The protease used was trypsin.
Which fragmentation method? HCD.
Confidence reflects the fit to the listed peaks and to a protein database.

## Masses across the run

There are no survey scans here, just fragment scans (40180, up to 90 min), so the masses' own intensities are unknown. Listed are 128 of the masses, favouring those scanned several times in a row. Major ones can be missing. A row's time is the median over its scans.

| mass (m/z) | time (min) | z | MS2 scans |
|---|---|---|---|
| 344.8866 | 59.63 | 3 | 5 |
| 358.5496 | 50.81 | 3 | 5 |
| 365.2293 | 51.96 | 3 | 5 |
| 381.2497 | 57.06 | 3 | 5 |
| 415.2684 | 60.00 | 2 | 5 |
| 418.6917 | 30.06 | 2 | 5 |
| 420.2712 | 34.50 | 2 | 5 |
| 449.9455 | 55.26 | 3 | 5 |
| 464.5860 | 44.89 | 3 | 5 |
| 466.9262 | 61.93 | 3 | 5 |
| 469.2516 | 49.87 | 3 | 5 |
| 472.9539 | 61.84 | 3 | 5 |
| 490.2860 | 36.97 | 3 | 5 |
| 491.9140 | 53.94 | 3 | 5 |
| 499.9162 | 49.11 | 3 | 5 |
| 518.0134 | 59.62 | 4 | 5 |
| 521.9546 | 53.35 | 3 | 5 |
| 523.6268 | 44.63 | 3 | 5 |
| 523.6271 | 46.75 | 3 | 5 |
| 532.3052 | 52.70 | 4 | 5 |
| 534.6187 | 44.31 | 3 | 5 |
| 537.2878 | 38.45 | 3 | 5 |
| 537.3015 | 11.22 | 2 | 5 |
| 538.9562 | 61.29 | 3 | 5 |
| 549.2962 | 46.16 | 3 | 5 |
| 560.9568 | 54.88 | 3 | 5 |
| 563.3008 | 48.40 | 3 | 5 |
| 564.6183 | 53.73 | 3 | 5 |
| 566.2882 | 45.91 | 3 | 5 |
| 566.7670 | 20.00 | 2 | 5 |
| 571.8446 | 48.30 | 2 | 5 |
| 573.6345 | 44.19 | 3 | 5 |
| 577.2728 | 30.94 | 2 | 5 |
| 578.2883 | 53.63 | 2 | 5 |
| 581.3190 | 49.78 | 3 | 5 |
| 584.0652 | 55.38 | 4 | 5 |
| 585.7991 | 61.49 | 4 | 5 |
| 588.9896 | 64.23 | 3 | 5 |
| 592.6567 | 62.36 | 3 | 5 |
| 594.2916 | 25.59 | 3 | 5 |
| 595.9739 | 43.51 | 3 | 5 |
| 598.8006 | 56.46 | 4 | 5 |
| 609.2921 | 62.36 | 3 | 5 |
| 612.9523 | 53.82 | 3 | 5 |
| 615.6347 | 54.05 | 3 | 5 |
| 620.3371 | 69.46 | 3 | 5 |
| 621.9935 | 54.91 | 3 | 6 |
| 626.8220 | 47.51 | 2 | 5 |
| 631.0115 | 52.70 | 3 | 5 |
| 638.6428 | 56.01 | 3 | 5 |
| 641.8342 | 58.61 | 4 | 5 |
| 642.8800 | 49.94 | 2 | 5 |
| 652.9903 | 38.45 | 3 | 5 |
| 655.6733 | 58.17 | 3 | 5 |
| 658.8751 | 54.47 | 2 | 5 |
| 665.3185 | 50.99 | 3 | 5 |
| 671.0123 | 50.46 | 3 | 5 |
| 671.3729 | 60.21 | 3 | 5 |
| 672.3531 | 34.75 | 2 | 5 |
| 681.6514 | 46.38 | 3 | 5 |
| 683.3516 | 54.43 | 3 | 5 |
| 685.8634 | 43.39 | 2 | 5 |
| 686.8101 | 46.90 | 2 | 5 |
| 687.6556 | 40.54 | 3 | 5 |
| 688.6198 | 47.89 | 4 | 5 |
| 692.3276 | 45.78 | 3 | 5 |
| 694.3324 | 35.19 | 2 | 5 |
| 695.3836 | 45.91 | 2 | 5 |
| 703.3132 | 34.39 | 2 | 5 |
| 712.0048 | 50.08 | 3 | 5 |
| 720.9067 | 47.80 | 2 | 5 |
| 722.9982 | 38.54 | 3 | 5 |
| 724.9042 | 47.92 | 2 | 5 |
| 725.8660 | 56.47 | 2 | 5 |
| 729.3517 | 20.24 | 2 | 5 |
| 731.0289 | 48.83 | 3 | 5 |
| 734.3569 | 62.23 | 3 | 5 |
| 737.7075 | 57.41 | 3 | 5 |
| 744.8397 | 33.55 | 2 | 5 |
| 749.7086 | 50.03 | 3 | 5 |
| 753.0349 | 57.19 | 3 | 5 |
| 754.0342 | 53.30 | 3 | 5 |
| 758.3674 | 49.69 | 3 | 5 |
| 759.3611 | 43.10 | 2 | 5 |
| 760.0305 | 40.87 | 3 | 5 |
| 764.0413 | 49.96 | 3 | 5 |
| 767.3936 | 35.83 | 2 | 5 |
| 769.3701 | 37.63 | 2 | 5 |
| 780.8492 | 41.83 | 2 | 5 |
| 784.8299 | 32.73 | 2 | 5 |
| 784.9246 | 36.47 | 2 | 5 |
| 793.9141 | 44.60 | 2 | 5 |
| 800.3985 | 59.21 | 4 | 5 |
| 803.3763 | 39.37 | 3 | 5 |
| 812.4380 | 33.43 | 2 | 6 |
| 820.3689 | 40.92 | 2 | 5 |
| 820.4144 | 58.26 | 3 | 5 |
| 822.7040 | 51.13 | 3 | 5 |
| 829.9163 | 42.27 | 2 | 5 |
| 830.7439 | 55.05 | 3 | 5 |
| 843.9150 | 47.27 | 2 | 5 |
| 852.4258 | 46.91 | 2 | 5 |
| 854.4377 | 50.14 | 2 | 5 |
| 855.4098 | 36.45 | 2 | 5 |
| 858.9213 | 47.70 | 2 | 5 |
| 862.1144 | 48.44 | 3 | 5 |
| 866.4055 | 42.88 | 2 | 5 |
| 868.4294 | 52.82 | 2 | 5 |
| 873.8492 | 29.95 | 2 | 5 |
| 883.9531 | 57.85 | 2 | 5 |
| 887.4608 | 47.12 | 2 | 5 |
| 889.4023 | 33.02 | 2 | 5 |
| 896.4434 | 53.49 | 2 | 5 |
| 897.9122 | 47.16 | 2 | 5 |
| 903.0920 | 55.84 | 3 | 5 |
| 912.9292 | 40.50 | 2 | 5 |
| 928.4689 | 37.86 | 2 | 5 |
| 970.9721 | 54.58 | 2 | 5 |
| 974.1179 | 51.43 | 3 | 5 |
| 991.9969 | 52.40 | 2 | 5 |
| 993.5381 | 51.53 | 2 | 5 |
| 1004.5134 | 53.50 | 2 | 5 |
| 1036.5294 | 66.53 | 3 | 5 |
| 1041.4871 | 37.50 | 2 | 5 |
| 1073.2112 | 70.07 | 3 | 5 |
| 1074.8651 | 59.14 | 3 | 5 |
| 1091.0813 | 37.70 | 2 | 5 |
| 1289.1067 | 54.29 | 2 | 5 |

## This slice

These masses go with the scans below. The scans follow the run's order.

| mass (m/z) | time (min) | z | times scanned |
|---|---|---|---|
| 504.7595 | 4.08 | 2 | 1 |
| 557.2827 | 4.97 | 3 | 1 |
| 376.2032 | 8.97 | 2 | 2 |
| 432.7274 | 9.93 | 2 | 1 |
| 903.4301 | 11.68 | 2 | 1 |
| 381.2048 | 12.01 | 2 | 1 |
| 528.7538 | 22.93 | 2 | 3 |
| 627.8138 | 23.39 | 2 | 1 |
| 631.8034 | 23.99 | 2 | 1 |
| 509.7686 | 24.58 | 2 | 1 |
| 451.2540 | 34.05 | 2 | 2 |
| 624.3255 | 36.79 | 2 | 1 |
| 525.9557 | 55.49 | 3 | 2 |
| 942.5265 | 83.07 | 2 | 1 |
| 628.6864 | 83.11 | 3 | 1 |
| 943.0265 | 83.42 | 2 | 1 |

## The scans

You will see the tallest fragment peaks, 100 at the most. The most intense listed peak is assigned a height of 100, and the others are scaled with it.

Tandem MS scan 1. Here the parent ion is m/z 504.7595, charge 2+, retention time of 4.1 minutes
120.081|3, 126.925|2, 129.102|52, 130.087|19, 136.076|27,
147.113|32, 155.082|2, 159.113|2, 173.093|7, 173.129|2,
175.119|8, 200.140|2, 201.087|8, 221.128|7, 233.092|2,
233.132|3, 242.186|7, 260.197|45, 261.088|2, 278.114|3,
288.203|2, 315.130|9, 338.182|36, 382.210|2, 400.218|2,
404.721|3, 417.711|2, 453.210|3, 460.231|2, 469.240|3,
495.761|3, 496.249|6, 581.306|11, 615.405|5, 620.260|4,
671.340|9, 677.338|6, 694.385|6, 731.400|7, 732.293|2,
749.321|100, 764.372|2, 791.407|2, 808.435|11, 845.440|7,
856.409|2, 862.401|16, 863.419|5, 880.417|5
Rank 1: AENIKDYR
Posterior probability: 98%
What each peak is: 175.119: y1; 338.182: y2; 453.210: y3; 581.306: y4; 694.385: y5; 808.435: y6; 404.721: y6(2+); 469.240: y7(2+); 201.087: b2; 315.130: b3; 671.340: b6; 791.407: y6-NH3; 460.231: y7-H2O(2+); 173.093: a2; 495.761: p-H2O(2+); 496.249: p-NH3(2+); 136.076: immonium Y

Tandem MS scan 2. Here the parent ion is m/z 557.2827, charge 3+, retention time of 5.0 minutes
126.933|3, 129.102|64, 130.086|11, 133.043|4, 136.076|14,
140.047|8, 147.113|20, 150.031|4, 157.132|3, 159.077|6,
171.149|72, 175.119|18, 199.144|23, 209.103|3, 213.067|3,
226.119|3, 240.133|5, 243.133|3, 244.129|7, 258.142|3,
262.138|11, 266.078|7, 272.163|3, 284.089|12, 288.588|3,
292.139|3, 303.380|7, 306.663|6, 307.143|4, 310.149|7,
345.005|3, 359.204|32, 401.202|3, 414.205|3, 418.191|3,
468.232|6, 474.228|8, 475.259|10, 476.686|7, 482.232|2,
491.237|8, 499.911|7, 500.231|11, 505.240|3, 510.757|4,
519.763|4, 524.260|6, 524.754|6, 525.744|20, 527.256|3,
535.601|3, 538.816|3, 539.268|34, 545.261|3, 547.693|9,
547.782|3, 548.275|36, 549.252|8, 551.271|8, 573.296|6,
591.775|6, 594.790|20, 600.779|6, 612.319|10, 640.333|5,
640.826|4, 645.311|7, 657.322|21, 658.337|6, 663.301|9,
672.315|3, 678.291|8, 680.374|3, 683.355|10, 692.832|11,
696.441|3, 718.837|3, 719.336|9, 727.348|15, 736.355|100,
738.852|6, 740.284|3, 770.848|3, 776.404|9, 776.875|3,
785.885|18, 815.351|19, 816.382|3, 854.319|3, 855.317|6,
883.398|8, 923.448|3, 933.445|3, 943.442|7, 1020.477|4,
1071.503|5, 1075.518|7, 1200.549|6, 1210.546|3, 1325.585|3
Rank 1: VVSALEQKHEGTEDK
Posterior probability: 99%
What each peak is: 147.113: y1; 262.138: y2; 549.252: y5; 678.291: y6; 815.351: y7; 943.442: y8; 1071.503: y9; 1200.549: y10; 600.779: y10(2+); 657.322: y11(2+); 692.832: y12(2+); 736.355: y13(2+); 491.237: y13(3+); 785.885: y14(2+); 524.260: y14(3+); 199.144: b2; 640.333: b12(2+); 129.102: y1-H2O; 130.086: y1-NH3; 244.129: y2-H2O; 527.256: y9-H2O(2+); 591.775: y10-H2O(2+); 727.348: y13-H2O(2+); 776.875: y14-H2O(2+); 171.149: a2; 551.271: p-H2O(3+); 159.077: internal SA; 240.133: internal VSA-H2O; 243.133: internal LE; 258.142: internal VSA; 401.202: internal SALE

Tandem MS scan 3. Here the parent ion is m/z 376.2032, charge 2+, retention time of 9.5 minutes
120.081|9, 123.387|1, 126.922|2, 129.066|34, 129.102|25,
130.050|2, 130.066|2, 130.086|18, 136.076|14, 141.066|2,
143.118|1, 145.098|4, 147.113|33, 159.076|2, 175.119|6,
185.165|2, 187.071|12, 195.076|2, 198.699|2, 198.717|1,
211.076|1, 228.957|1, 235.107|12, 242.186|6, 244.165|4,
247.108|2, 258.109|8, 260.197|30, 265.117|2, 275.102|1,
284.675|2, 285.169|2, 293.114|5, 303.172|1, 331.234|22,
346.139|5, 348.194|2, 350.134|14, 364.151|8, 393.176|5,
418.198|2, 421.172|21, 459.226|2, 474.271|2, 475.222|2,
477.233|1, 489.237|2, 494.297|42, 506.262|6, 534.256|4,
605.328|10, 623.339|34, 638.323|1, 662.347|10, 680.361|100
Rank 1: AGEYALK
Posterior probability: 99%
What each peak is: 147.113: y1; 260.197: y2; 331.234: y3; 494.297: y4; 623.339: y5; 680.361: y6; 129.066: b2; 258.109: b3; 421.172: b4; 129.102: y1-H2O; 130.086: y1-NH3; 242.186: y2-H2O; 605.328: y5-H2O; 662.347: y6-H2O; 393.176: a4; 159.076: internal GE-CO; 187.071: internal GE; 235.107: internal YA; 265.117: internal EY-CO; 275.102: internal EY-H2O; 293.114: internal EY; 346.139: internal EYA-H2O; 348.194: internal YAL; 350.134: internal GEY; 364.151: internal EYA; 477.233: internal EYAL; 136.076: immonium Y

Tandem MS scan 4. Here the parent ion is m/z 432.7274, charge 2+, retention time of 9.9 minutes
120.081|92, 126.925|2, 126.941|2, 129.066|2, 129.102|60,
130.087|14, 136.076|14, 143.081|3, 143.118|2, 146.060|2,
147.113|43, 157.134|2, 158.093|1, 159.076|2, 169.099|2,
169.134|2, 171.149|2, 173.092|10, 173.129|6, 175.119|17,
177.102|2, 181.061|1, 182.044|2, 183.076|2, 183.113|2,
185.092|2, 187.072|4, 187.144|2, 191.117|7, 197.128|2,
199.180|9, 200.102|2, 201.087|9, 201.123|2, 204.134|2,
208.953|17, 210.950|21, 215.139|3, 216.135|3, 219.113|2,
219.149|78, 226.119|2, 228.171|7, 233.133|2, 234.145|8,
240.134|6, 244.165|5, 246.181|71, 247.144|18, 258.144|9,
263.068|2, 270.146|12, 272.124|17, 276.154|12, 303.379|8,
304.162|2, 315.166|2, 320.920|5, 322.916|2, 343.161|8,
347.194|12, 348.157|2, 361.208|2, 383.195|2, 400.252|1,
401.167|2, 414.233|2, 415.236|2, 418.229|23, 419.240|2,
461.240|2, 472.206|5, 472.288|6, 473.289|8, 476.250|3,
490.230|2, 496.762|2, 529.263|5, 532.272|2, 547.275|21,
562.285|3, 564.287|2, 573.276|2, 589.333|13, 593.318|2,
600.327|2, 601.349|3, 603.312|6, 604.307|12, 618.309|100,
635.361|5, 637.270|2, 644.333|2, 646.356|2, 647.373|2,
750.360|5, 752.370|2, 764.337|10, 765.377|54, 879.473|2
Rank 1: VFAEAAEK
Posterior probability: 99%
What each peak is: 147.113: y1; 276.154: y2; 347.194: y3; 418.229: y4; 547.275: y5; 618.309: y6; 765.377: y7; 383.195: y7(2+); 247.144: b2; 129.102: y1-H2O; 130.087: y1-NH3; 258.144: y2-H2O; 529.263: y5-H2O; 219.149: a2; 143.081: internal AA; 173.092: internal AE-CO; 183.076: internal AE-H2O; 191.117: internal FA-CO; 201.087: internal AE; 219.113: internal FA; 272.124: internal AEA; 343.161: internal AEAA; 348.157: internal FAE; 401.167: internal EAAE; 120.081: immonium F

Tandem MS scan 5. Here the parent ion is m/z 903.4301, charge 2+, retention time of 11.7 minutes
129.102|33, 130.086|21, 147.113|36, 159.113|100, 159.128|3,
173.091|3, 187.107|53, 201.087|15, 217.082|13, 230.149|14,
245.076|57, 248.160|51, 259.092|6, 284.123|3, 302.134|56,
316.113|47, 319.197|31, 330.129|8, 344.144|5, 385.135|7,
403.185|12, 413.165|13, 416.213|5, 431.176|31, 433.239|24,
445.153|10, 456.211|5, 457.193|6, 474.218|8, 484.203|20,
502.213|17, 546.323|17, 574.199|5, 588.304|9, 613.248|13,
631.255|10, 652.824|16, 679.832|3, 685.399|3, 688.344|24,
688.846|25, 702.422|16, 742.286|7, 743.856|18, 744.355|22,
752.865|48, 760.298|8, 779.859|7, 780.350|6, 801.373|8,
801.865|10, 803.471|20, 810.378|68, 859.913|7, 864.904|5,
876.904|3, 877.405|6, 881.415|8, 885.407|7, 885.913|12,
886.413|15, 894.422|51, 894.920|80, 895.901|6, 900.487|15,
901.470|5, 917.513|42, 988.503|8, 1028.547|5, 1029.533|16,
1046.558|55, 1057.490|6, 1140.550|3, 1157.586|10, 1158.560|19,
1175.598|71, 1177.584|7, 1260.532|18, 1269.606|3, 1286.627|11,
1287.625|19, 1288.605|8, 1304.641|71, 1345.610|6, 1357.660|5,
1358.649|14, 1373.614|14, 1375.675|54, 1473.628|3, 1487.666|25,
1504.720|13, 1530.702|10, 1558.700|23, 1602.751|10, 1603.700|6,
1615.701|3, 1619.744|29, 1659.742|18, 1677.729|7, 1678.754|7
Rank 1: no peptide assigned

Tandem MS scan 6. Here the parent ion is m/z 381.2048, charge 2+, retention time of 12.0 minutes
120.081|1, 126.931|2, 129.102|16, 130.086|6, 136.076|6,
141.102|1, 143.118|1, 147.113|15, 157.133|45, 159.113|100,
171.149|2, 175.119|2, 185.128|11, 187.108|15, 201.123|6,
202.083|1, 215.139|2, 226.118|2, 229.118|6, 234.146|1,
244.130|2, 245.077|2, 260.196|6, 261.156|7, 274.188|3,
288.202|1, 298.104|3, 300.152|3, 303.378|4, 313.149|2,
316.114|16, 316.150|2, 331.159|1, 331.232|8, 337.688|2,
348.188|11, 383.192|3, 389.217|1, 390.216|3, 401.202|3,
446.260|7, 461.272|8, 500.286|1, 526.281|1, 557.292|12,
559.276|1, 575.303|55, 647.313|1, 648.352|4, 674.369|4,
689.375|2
Rank 1: SVEDAIK
Posterior probability: 40%
Runners-up: SVEDALK 40%; VSEDAIK 10%
What each peak is, assuming the first: 147.113: y1; 260.196: y2; 331.232: y3; 446.260: y4; 575.303: y5; 674.369: y6; 337.688: y6(2+); 187.108: b2; 316.150: b3; 129.102: y1-H2O; 130.086: y1-NH3; 557.292: y5-H2O; 159.113: a2; 157.133: internal AI-CO; 185.128: internal AI; 201.123: internal VE-CO; 229.118: internal VE; 245.077: internal ED; 298.104: internal EDA-H2O; 300.152: internal DAI; 316.114: internal EDA

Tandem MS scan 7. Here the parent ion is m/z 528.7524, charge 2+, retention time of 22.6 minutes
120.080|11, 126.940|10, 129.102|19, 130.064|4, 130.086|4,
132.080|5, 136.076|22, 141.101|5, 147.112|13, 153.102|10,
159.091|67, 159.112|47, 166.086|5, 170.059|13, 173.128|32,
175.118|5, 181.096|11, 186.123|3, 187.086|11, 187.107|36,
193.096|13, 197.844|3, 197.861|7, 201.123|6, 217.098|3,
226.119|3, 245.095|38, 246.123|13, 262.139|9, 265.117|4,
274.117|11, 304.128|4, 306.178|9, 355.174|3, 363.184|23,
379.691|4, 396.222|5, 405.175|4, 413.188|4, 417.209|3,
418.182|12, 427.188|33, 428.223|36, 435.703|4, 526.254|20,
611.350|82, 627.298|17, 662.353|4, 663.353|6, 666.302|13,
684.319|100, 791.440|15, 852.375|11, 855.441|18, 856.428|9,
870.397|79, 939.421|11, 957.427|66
Rank 1: VSWGTYTDK
Posterior probability: 99%
What each peak is: 147.112: y1; 262.139: y2; 363.184: y3; 526.254: y4; 627.298: y5; 684.319: y6; 870.397: y7; 435.703: y7(2+); 957.427: y8; 187.107: b2; 129.102: y1-H2O; 130.086: y1-NH3; 666.302: y6-H2O; 427.188: y7-NH3(2+); 939.421: y8-H2O; 355.174: b3-H2O; 159.112: a2; 246.123: internal SW-CO; 265.117: internal TY; 274.117: internal SW; 136.076: immonium Y; 159.091: immonium W

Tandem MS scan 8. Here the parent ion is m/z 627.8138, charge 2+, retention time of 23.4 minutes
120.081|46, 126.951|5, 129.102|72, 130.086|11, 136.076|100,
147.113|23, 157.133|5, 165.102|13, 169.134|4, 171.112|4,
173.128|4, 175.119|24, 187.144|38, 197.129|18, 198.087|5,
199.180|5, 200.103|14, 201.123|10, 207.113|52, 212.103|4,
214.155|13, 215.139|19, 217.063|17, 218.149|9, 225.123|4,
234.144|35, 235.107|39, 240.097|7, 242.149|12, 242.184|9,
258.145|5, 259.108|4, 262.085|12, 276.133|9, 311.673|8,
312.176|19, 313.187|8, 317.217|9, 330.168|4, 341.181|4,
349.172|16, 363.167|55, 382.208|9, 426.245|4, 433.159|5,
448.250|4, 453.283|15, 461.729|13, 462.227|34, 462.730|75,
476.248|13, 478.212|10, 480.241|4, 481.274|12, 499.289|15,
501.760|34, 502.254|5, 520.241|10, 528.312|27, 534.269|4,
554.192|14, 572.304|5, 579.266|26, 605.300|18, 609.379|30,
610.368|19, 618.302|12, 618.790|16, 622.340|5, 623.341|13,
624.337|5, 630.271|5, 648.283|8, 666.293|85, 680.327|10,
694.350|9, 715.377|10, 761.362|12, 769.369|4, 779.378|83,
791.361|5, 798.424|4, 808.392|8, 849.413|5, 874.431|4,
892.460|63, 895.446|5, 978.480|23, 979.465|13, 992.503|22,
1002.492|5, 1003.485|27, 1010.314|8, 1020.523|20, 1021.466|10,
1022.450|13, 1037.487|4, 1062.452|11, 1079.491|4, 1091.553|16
Rank 1: YAQLLSTEDSK
Posterior probability: 99%
What each peak is: 147.113: y1; 234.144: y2; 349.172: y3; 478.212: y4; 579.266: y5; 666.293: y6; 779.378: y7; 892.460: y8; 1020.523: y9; 1091.553: y10; 235.107: b2; 363.167: b3; 476.248: b4; 129.102: y1-H2O; 130.086: y1-NH3; 648.283: y6-H2O; 761.362: y7-H2O; 501.760: y9-H2O(2+); 502.254: y9-NH3(2+); 572.304: b5-NH3; 207.113: a2; 173.128: internal LS-CO; 200.103: internal AQ; 201.123: internal LS; 214.155: internal QL-CO; 242.149: internal QL; 313.187: internal AQL; 433.159: internal STED; 136.076: immonium Y

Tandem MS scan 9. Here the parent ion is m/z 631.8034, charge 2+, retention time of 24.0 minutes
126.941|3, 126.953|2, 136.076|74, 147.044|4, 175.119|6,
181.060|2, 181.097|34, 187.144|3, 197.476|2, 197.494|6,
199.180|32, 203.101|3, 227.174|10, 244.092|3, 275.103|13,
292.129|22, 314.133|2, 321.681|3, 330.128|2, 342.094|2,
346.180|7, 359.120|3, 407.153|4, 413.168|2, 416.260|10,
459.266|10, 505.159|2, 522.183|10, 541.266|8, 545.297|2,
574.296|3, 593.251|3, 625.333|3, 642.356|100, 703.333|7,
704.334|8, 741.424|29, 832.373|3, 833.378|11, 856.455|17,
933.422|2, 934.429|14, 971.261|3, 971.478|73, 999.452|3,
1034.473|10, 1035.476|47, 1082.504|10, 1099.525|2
Rank 1: YQDDVPEGIAR
Posterior probability: 99%
What each peak is: 175.119: y1; 416.260: y4; 545.297: y5; 642.356: y6; 321.681: y6(2+); 741.424: y7; 856.455: y8; 971.478: y9; 1099.525: y10; 292.129: b2; 407.153: b3; 522.183: b4; 625.333: y6-NH3; 1082.504: y10-NH3; 541.266: y10-H2O(2+); 275.103: b2-NH3; 505.159: b4-NH3; 244.092: internal QD; 330.128: internal DDV; 359.120: internal QDD; 136.076: immonium Y
Apparently also in the isolation window: LITTEEDIGGGR/2 at m/z 630.83, with 227.174: b2; 346.180: y4; 459.266: y5; 574.296: y6; 703.333: y7; 832.373: y8; 933.422: y9; 1034.473: y10

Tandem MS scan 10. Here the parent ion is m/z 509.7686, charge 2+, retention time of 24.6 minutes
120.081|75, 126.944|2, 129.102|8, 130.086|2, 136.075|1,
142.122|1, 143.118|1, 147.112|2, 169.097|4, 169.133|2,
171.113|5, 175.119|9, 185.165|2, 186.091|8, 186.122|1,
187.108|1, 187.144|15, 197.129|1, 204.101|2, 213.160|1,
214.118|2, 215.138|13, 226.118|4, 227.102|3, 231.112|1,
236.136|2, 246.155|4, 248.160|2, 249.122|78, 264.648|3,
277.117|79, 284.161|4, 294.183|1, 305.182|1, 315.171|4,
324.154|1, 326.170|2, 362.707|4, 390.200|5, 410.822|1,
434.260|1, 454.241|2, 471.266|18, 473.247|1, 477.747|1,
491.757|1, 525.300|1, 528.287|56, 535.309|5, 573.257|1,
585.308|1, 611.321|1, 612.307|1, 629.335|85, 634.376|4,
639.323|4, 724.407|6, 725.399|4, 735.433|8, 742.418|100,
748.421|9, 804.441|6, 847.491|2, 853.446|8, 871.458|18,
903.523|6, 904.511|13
Rank 1: FELTGPQAR
Posterior probability: 99%
What each peak is: 175.119: y1; 246.155: y2; 471.266: y4; 236.136: y4(2+); 528.287: y5; 264.648: y5(2+); 629.335: y6; 315.171: y6(2+); 742.418: y7; 871.458: y8; 277.117: b2; 390.200: b3; 454.241: y4-NH3; 611.321: y6-H2O; 612.307: y6-NH3; 724.407: y7-H2O; 362.707: y7-H2O(2+); 853.446: y8-H2O; 249.122: a2; 187.144: internal LT-CO; 197.129: internal LT-H2O; 215.138: internal LT; 226.118: internal PQ; 120.081: immonium F

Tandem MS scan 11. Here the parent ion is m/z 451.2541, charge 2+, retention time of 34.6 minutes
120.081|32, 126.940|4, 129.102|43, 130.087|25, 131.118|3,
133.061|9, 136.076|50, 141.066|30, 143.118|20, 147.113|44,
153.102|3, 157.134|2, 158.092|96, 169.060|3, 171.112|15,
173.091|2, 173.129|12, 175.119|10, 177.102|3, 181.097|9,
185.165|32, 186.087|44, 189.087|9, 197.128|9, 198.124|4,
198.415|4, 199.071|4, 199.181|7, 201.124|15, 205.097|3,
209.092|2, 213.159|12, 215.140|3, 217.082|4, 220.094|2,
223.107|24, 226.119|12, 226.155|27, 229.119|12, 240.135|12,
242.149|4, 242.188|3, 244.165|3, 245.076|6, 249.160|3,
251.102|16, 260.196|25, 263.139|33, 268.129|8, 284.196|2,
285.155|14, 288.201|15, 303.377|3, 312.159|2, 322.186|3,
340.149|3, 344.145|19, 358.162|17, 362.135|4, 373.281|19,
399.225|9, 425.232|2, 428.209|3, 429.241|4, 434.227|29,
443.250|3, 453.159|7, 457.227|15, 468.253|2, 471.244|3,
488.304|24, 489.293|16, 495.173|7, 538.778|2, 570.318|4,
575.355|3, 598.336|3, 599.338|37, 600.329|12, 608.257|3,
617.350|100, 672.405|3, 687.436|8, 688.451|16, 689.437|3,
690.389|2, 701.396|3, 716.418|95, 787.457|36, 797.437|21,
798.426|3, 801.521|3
Rank 1: NAVEDLLK
Posterior probability: 99%
What each peak is: 147.113: y1; 260.196: y2; 373.281: y3; 488.304: y4; 617.350: y5; 716.418: y6; 787.457: y7; 186.087: b2; 285.155: b3; 129.102: y1-H2O; 130.087: y1-NH3; 242.188: y2-H2O; 599.338: y5-H2O; 600.329: y5-NH3; 169.060: b2-NH3; 268.129: b3-NH3; 158.092: a2; 143.118: internal AV-CO; 171.112: internal AV; 201.124: internal VE-CO; 217.082: internal ED-CO; 229.119: internal VE; 245.076: internal ED; 340.149: internal EDL-H2O; 344.145: internal VED; 358.162: internal EDL; 457.227: internal VEDL; 471.244: internal EDLL

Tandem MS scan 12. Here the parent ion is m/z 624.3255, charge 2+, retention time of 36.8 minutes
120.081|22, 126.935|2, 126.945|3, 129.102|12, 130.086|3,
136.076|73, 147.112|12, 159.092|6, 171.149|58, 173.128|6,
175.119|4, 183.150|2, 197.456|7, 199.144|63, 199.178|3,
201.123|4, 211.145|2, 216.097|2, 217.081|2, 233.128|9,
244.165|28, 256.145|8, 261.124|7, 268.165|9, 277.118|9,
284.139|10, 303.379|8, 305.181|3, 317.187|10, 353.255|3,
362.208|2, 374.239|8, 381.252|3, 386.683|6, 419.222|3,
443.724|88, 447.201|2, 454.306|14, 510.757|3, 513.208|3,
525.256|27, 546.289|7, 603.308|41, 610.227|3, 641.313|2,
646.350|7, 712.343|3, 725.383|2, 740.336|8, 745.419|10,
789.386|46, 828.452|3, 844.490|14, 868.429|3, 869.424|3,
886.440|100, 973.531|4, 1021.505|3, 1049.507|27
Rank 1: VVYPWGGDNIK
Posterior probability: 99%
What each peak is: 147.112: y1; 374.239: y3; 546.289: y5; 603.308: y6; 789.386: y7; 886.440: y8; 443.724: y8(2+); 1049.507: y9; 525.256: y9(2+); 199.144: b2; 362.208: b3; 129.102: y1-H2O; 130.086: y1-NH3; 386.683: y7-NH3(2+); 868.429: y8-H2O; 869.424: y8-NH3; 171.149: a2; 233.128: internal YP-CO; 256.145: internal PW-CO; 261.124: internal YP; 284.139: internal PW; 447.201: internal YPW; 513.208: internal PWGGD; 136.076: immonium Y; 159.092: immonium W

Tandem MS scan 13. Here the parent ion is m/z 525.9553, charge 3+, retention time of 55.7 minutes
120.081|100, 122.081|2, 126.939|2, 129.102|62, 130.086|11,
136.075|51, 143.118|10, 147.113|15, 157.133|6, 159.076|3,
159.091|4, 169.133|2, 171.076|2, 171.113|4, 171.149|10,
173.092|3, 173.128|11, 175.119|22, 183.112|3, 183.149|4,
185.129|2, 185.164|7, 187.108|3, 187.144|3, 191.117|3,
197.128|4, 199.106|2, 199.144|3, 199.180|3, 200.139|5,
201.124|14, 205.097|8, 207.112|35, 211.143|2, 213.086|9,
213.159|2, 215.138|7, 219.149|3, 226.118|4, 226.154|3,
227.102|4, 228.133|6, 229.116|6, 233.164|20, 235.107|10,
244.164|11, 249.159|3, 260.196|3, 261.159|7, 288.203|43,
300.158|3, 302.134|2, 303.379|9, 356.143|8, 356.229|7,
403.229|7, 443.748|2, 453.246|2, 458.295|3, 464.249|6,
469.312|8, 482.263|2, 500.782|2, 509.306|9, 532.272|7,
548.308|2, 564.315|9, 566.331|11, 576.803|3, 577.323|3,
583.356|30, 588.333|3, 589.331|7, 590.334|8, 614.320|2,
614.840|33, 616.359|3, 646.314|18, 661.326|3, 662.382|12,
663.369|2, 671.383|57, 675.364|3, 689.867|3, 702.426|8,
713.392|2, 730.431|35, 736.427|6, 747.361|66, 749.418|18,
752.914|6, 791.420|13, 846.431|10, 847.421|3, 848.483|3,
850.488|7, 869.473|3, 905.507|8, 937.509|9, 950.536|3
Rank 1: KGVAINFVTNEDIR
Posterior probability: 99%
What each peak is: 175.119: y1; 288.203: y2; 403.229: y3; 532.272: y4; 646.314: y5; 747.361: y6; 846.431: y7; 464.249: y12(3+); 356.229: b4; 469.312: b5; 583.356: b6; 226.154: b5-H2O(2+); 566.331: b6-NH3; 713.392: b7-NH3; 228.133: internal GVA; 120.081: immonium F

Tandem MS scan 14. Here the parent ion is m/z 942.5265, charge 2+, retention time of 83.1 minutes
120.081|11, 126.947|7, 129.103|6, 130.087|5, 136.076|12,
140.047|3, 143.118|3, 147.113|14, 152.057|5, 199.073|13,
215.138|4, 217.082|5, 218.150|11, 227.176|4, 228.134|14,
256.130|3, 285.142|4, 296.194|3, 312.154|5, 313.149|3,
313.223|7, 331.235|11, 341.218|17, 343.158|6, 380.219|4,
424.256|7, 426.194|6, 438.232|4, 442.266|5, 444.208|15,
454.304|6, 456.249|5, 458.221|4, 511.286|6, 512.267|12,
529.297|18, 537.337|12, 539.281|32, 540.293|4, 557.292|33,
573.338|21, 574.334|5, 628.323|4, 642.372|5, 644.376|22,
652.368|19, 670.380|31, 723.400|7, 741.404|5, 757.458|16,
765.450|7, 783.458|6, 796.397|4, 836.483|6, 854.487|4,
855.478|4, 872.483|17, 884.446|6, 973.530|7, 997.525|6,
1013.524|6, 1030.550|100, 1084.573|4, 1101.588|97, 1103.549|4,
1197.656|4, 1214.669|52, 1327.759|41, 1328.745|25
Rank 1: DTLGGLLLAGTDLANQLAK
Posterior probability: 99%
What each peak is: 147.113: y1; 218.150: y2; 331.235: y3; 573.338: y5; 644.376: y6; 757.458: y7; 872.483: y8; 973.530: y9; 1030.550: y10; 1101.588: y11; 1214.669: y12; 1327.759: y13; 217.082: b2; 444.208: b5; 557.292: b6; 670.380: b7; 783.458: b8; 854.487: b9; 129.103: y1-H2O; 130.087: y1-NH3; 313.223: y3-H2O; 442.266: y4-NH3; 1013.524: y10-NH3; 1084.573: y11-NH3; 1197.656: y12-NH3; 199.073: b2-H2O; 312.154: b3-H2O; 426.194: b5-H2O; 539.281: b6-H2O; 652.368: b7-H2O; 765.450: b8-H2O; 836.483: b9-H2O; 529.297: a6; 215.138: internal TL; 227.176: internal LL; 228.134: internal LGG; 341.218: internal LGGL

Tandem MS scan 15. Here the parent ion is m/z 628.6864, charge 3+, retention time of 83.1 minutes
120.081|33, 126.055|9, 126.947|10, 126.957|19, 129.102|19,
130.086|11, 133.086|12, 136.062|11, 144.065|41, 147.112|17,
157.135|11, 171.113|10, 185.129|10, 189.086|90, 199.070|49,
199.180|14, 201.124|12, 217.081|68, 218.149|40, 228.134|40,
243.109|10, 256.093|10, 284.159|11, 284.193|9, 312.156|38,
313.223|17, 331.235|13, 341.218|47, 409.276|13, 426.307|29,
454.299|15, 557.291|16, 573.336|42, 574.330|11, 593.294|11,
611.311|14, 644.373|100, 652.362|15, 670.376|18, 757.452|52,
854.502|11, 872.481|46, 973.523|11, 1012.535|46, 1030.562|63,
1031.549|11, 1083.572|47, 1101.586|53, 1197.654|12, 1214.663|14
Same neutral mass as scan 14, at another charge and at about the same time. Shared peaks include that scan's y5, y6, y7, y8, y9, y10, y11 and y12.
Rank 1: DTLGGLLLAGTDLANQLAK
Posterior probability: 99%
What each peak is: 147.112: y1; 218.149: y2; 331.235: y3; 573.336: y5; 644.373: y6; 757.452: y7; 872.481: y8; 973.523: y9; 1030.562: y10; 1101.586: y11; 1214.663: y12; 217.081: b2; 557.291: b6; 670.376: b7; 854.502: b9; 129.102: y1-H2O; 130.086: y1-NH3; 201.124: y2-NH3; 313.223: y3-H2O; 1012.535: y10-H2O; 1083.572: y11-H2O; 1197.654: y12-NH3; 199.070: b2-H2O; 312.156: b3-H2O; 652.362: b7-H2O; 189.086: a2; 157.135: internal LA-CO; 171.113: internal LG; 185.129: internal LA; 228.134: internal LGG; 243.109: internal NQ; 284.193: internal GLL; 341.218: internal LGGL

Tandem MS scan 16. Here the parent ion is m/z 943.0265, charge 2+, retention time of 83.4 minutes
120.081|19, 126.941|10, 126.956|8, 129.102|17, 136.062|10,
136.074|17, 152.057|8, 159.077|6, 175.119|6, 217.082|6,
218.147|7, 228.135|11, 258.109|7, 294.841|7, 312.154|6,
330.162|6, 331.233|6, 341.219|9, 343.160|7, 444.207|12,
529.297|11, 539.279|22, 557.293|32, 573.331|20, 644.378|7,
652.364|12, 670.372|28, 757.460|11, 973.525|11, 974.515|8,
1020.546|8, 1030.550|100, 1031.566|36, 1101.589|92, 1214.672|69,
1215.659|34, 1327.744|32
Rank 1: DTLGGLLLAGTDLANQLAK as its M+1 isotope
Posterior probability: 99%
What each peak is: 218.147: y2; 331.233: y3; 573.331: y5; 644.378: y6; 757.460: y7; 973.525: y9; 1030.550: y10; 1101.589: y11; 1214.672: y12; 1327.744: y13; 217.082: b2; 330.162: b3; 444.207: b5; 557.293: b6; 670.372: b7; 129.102: y1-H2O; 312.154: b3-H2O; 539.279: b6-H2O; 652.364: b7-H2O; 529.297: a6; 159.077: internal GT; 228.135: internal LGG; 341.219: internal LGGL

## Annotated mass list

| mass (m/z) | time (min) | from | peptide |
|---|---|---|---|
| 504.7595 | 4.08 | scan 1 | AENIKDYR |
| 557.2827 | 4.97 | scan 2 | VVSALEQKHEGTEDK |
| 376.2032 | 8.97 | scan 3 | AGEYALK |
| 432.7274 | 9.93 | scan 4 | VFAEAAEK |
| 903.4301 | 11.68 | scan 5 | unknown |
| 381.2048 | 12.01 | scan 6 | SVEDAIK (I or L uncertain) |
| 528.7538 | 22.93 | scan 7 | VSWGTYTDK |
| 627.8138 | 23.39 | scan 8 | YAQLLSTEDSK |
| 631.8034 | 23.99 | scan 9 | YQDDVPEGIAR |
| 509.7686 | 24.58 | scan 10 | FELTGPQAR |
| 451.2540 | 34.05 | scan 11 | NAVEDLLK |
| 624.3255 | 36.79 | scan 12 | VVYPWGGDNIK |
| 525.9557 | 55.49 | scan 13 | KGVAINFVTNEDIR |
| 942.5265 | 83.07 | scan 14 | DTLGGLLLAGTDLANQLAK |
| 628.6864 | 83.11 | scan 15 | DTLGGLLLAGTDLANQLAK |
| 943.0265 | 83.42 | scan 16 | DTLGGLLLAGTDLANQLAK as its M+1 isotope |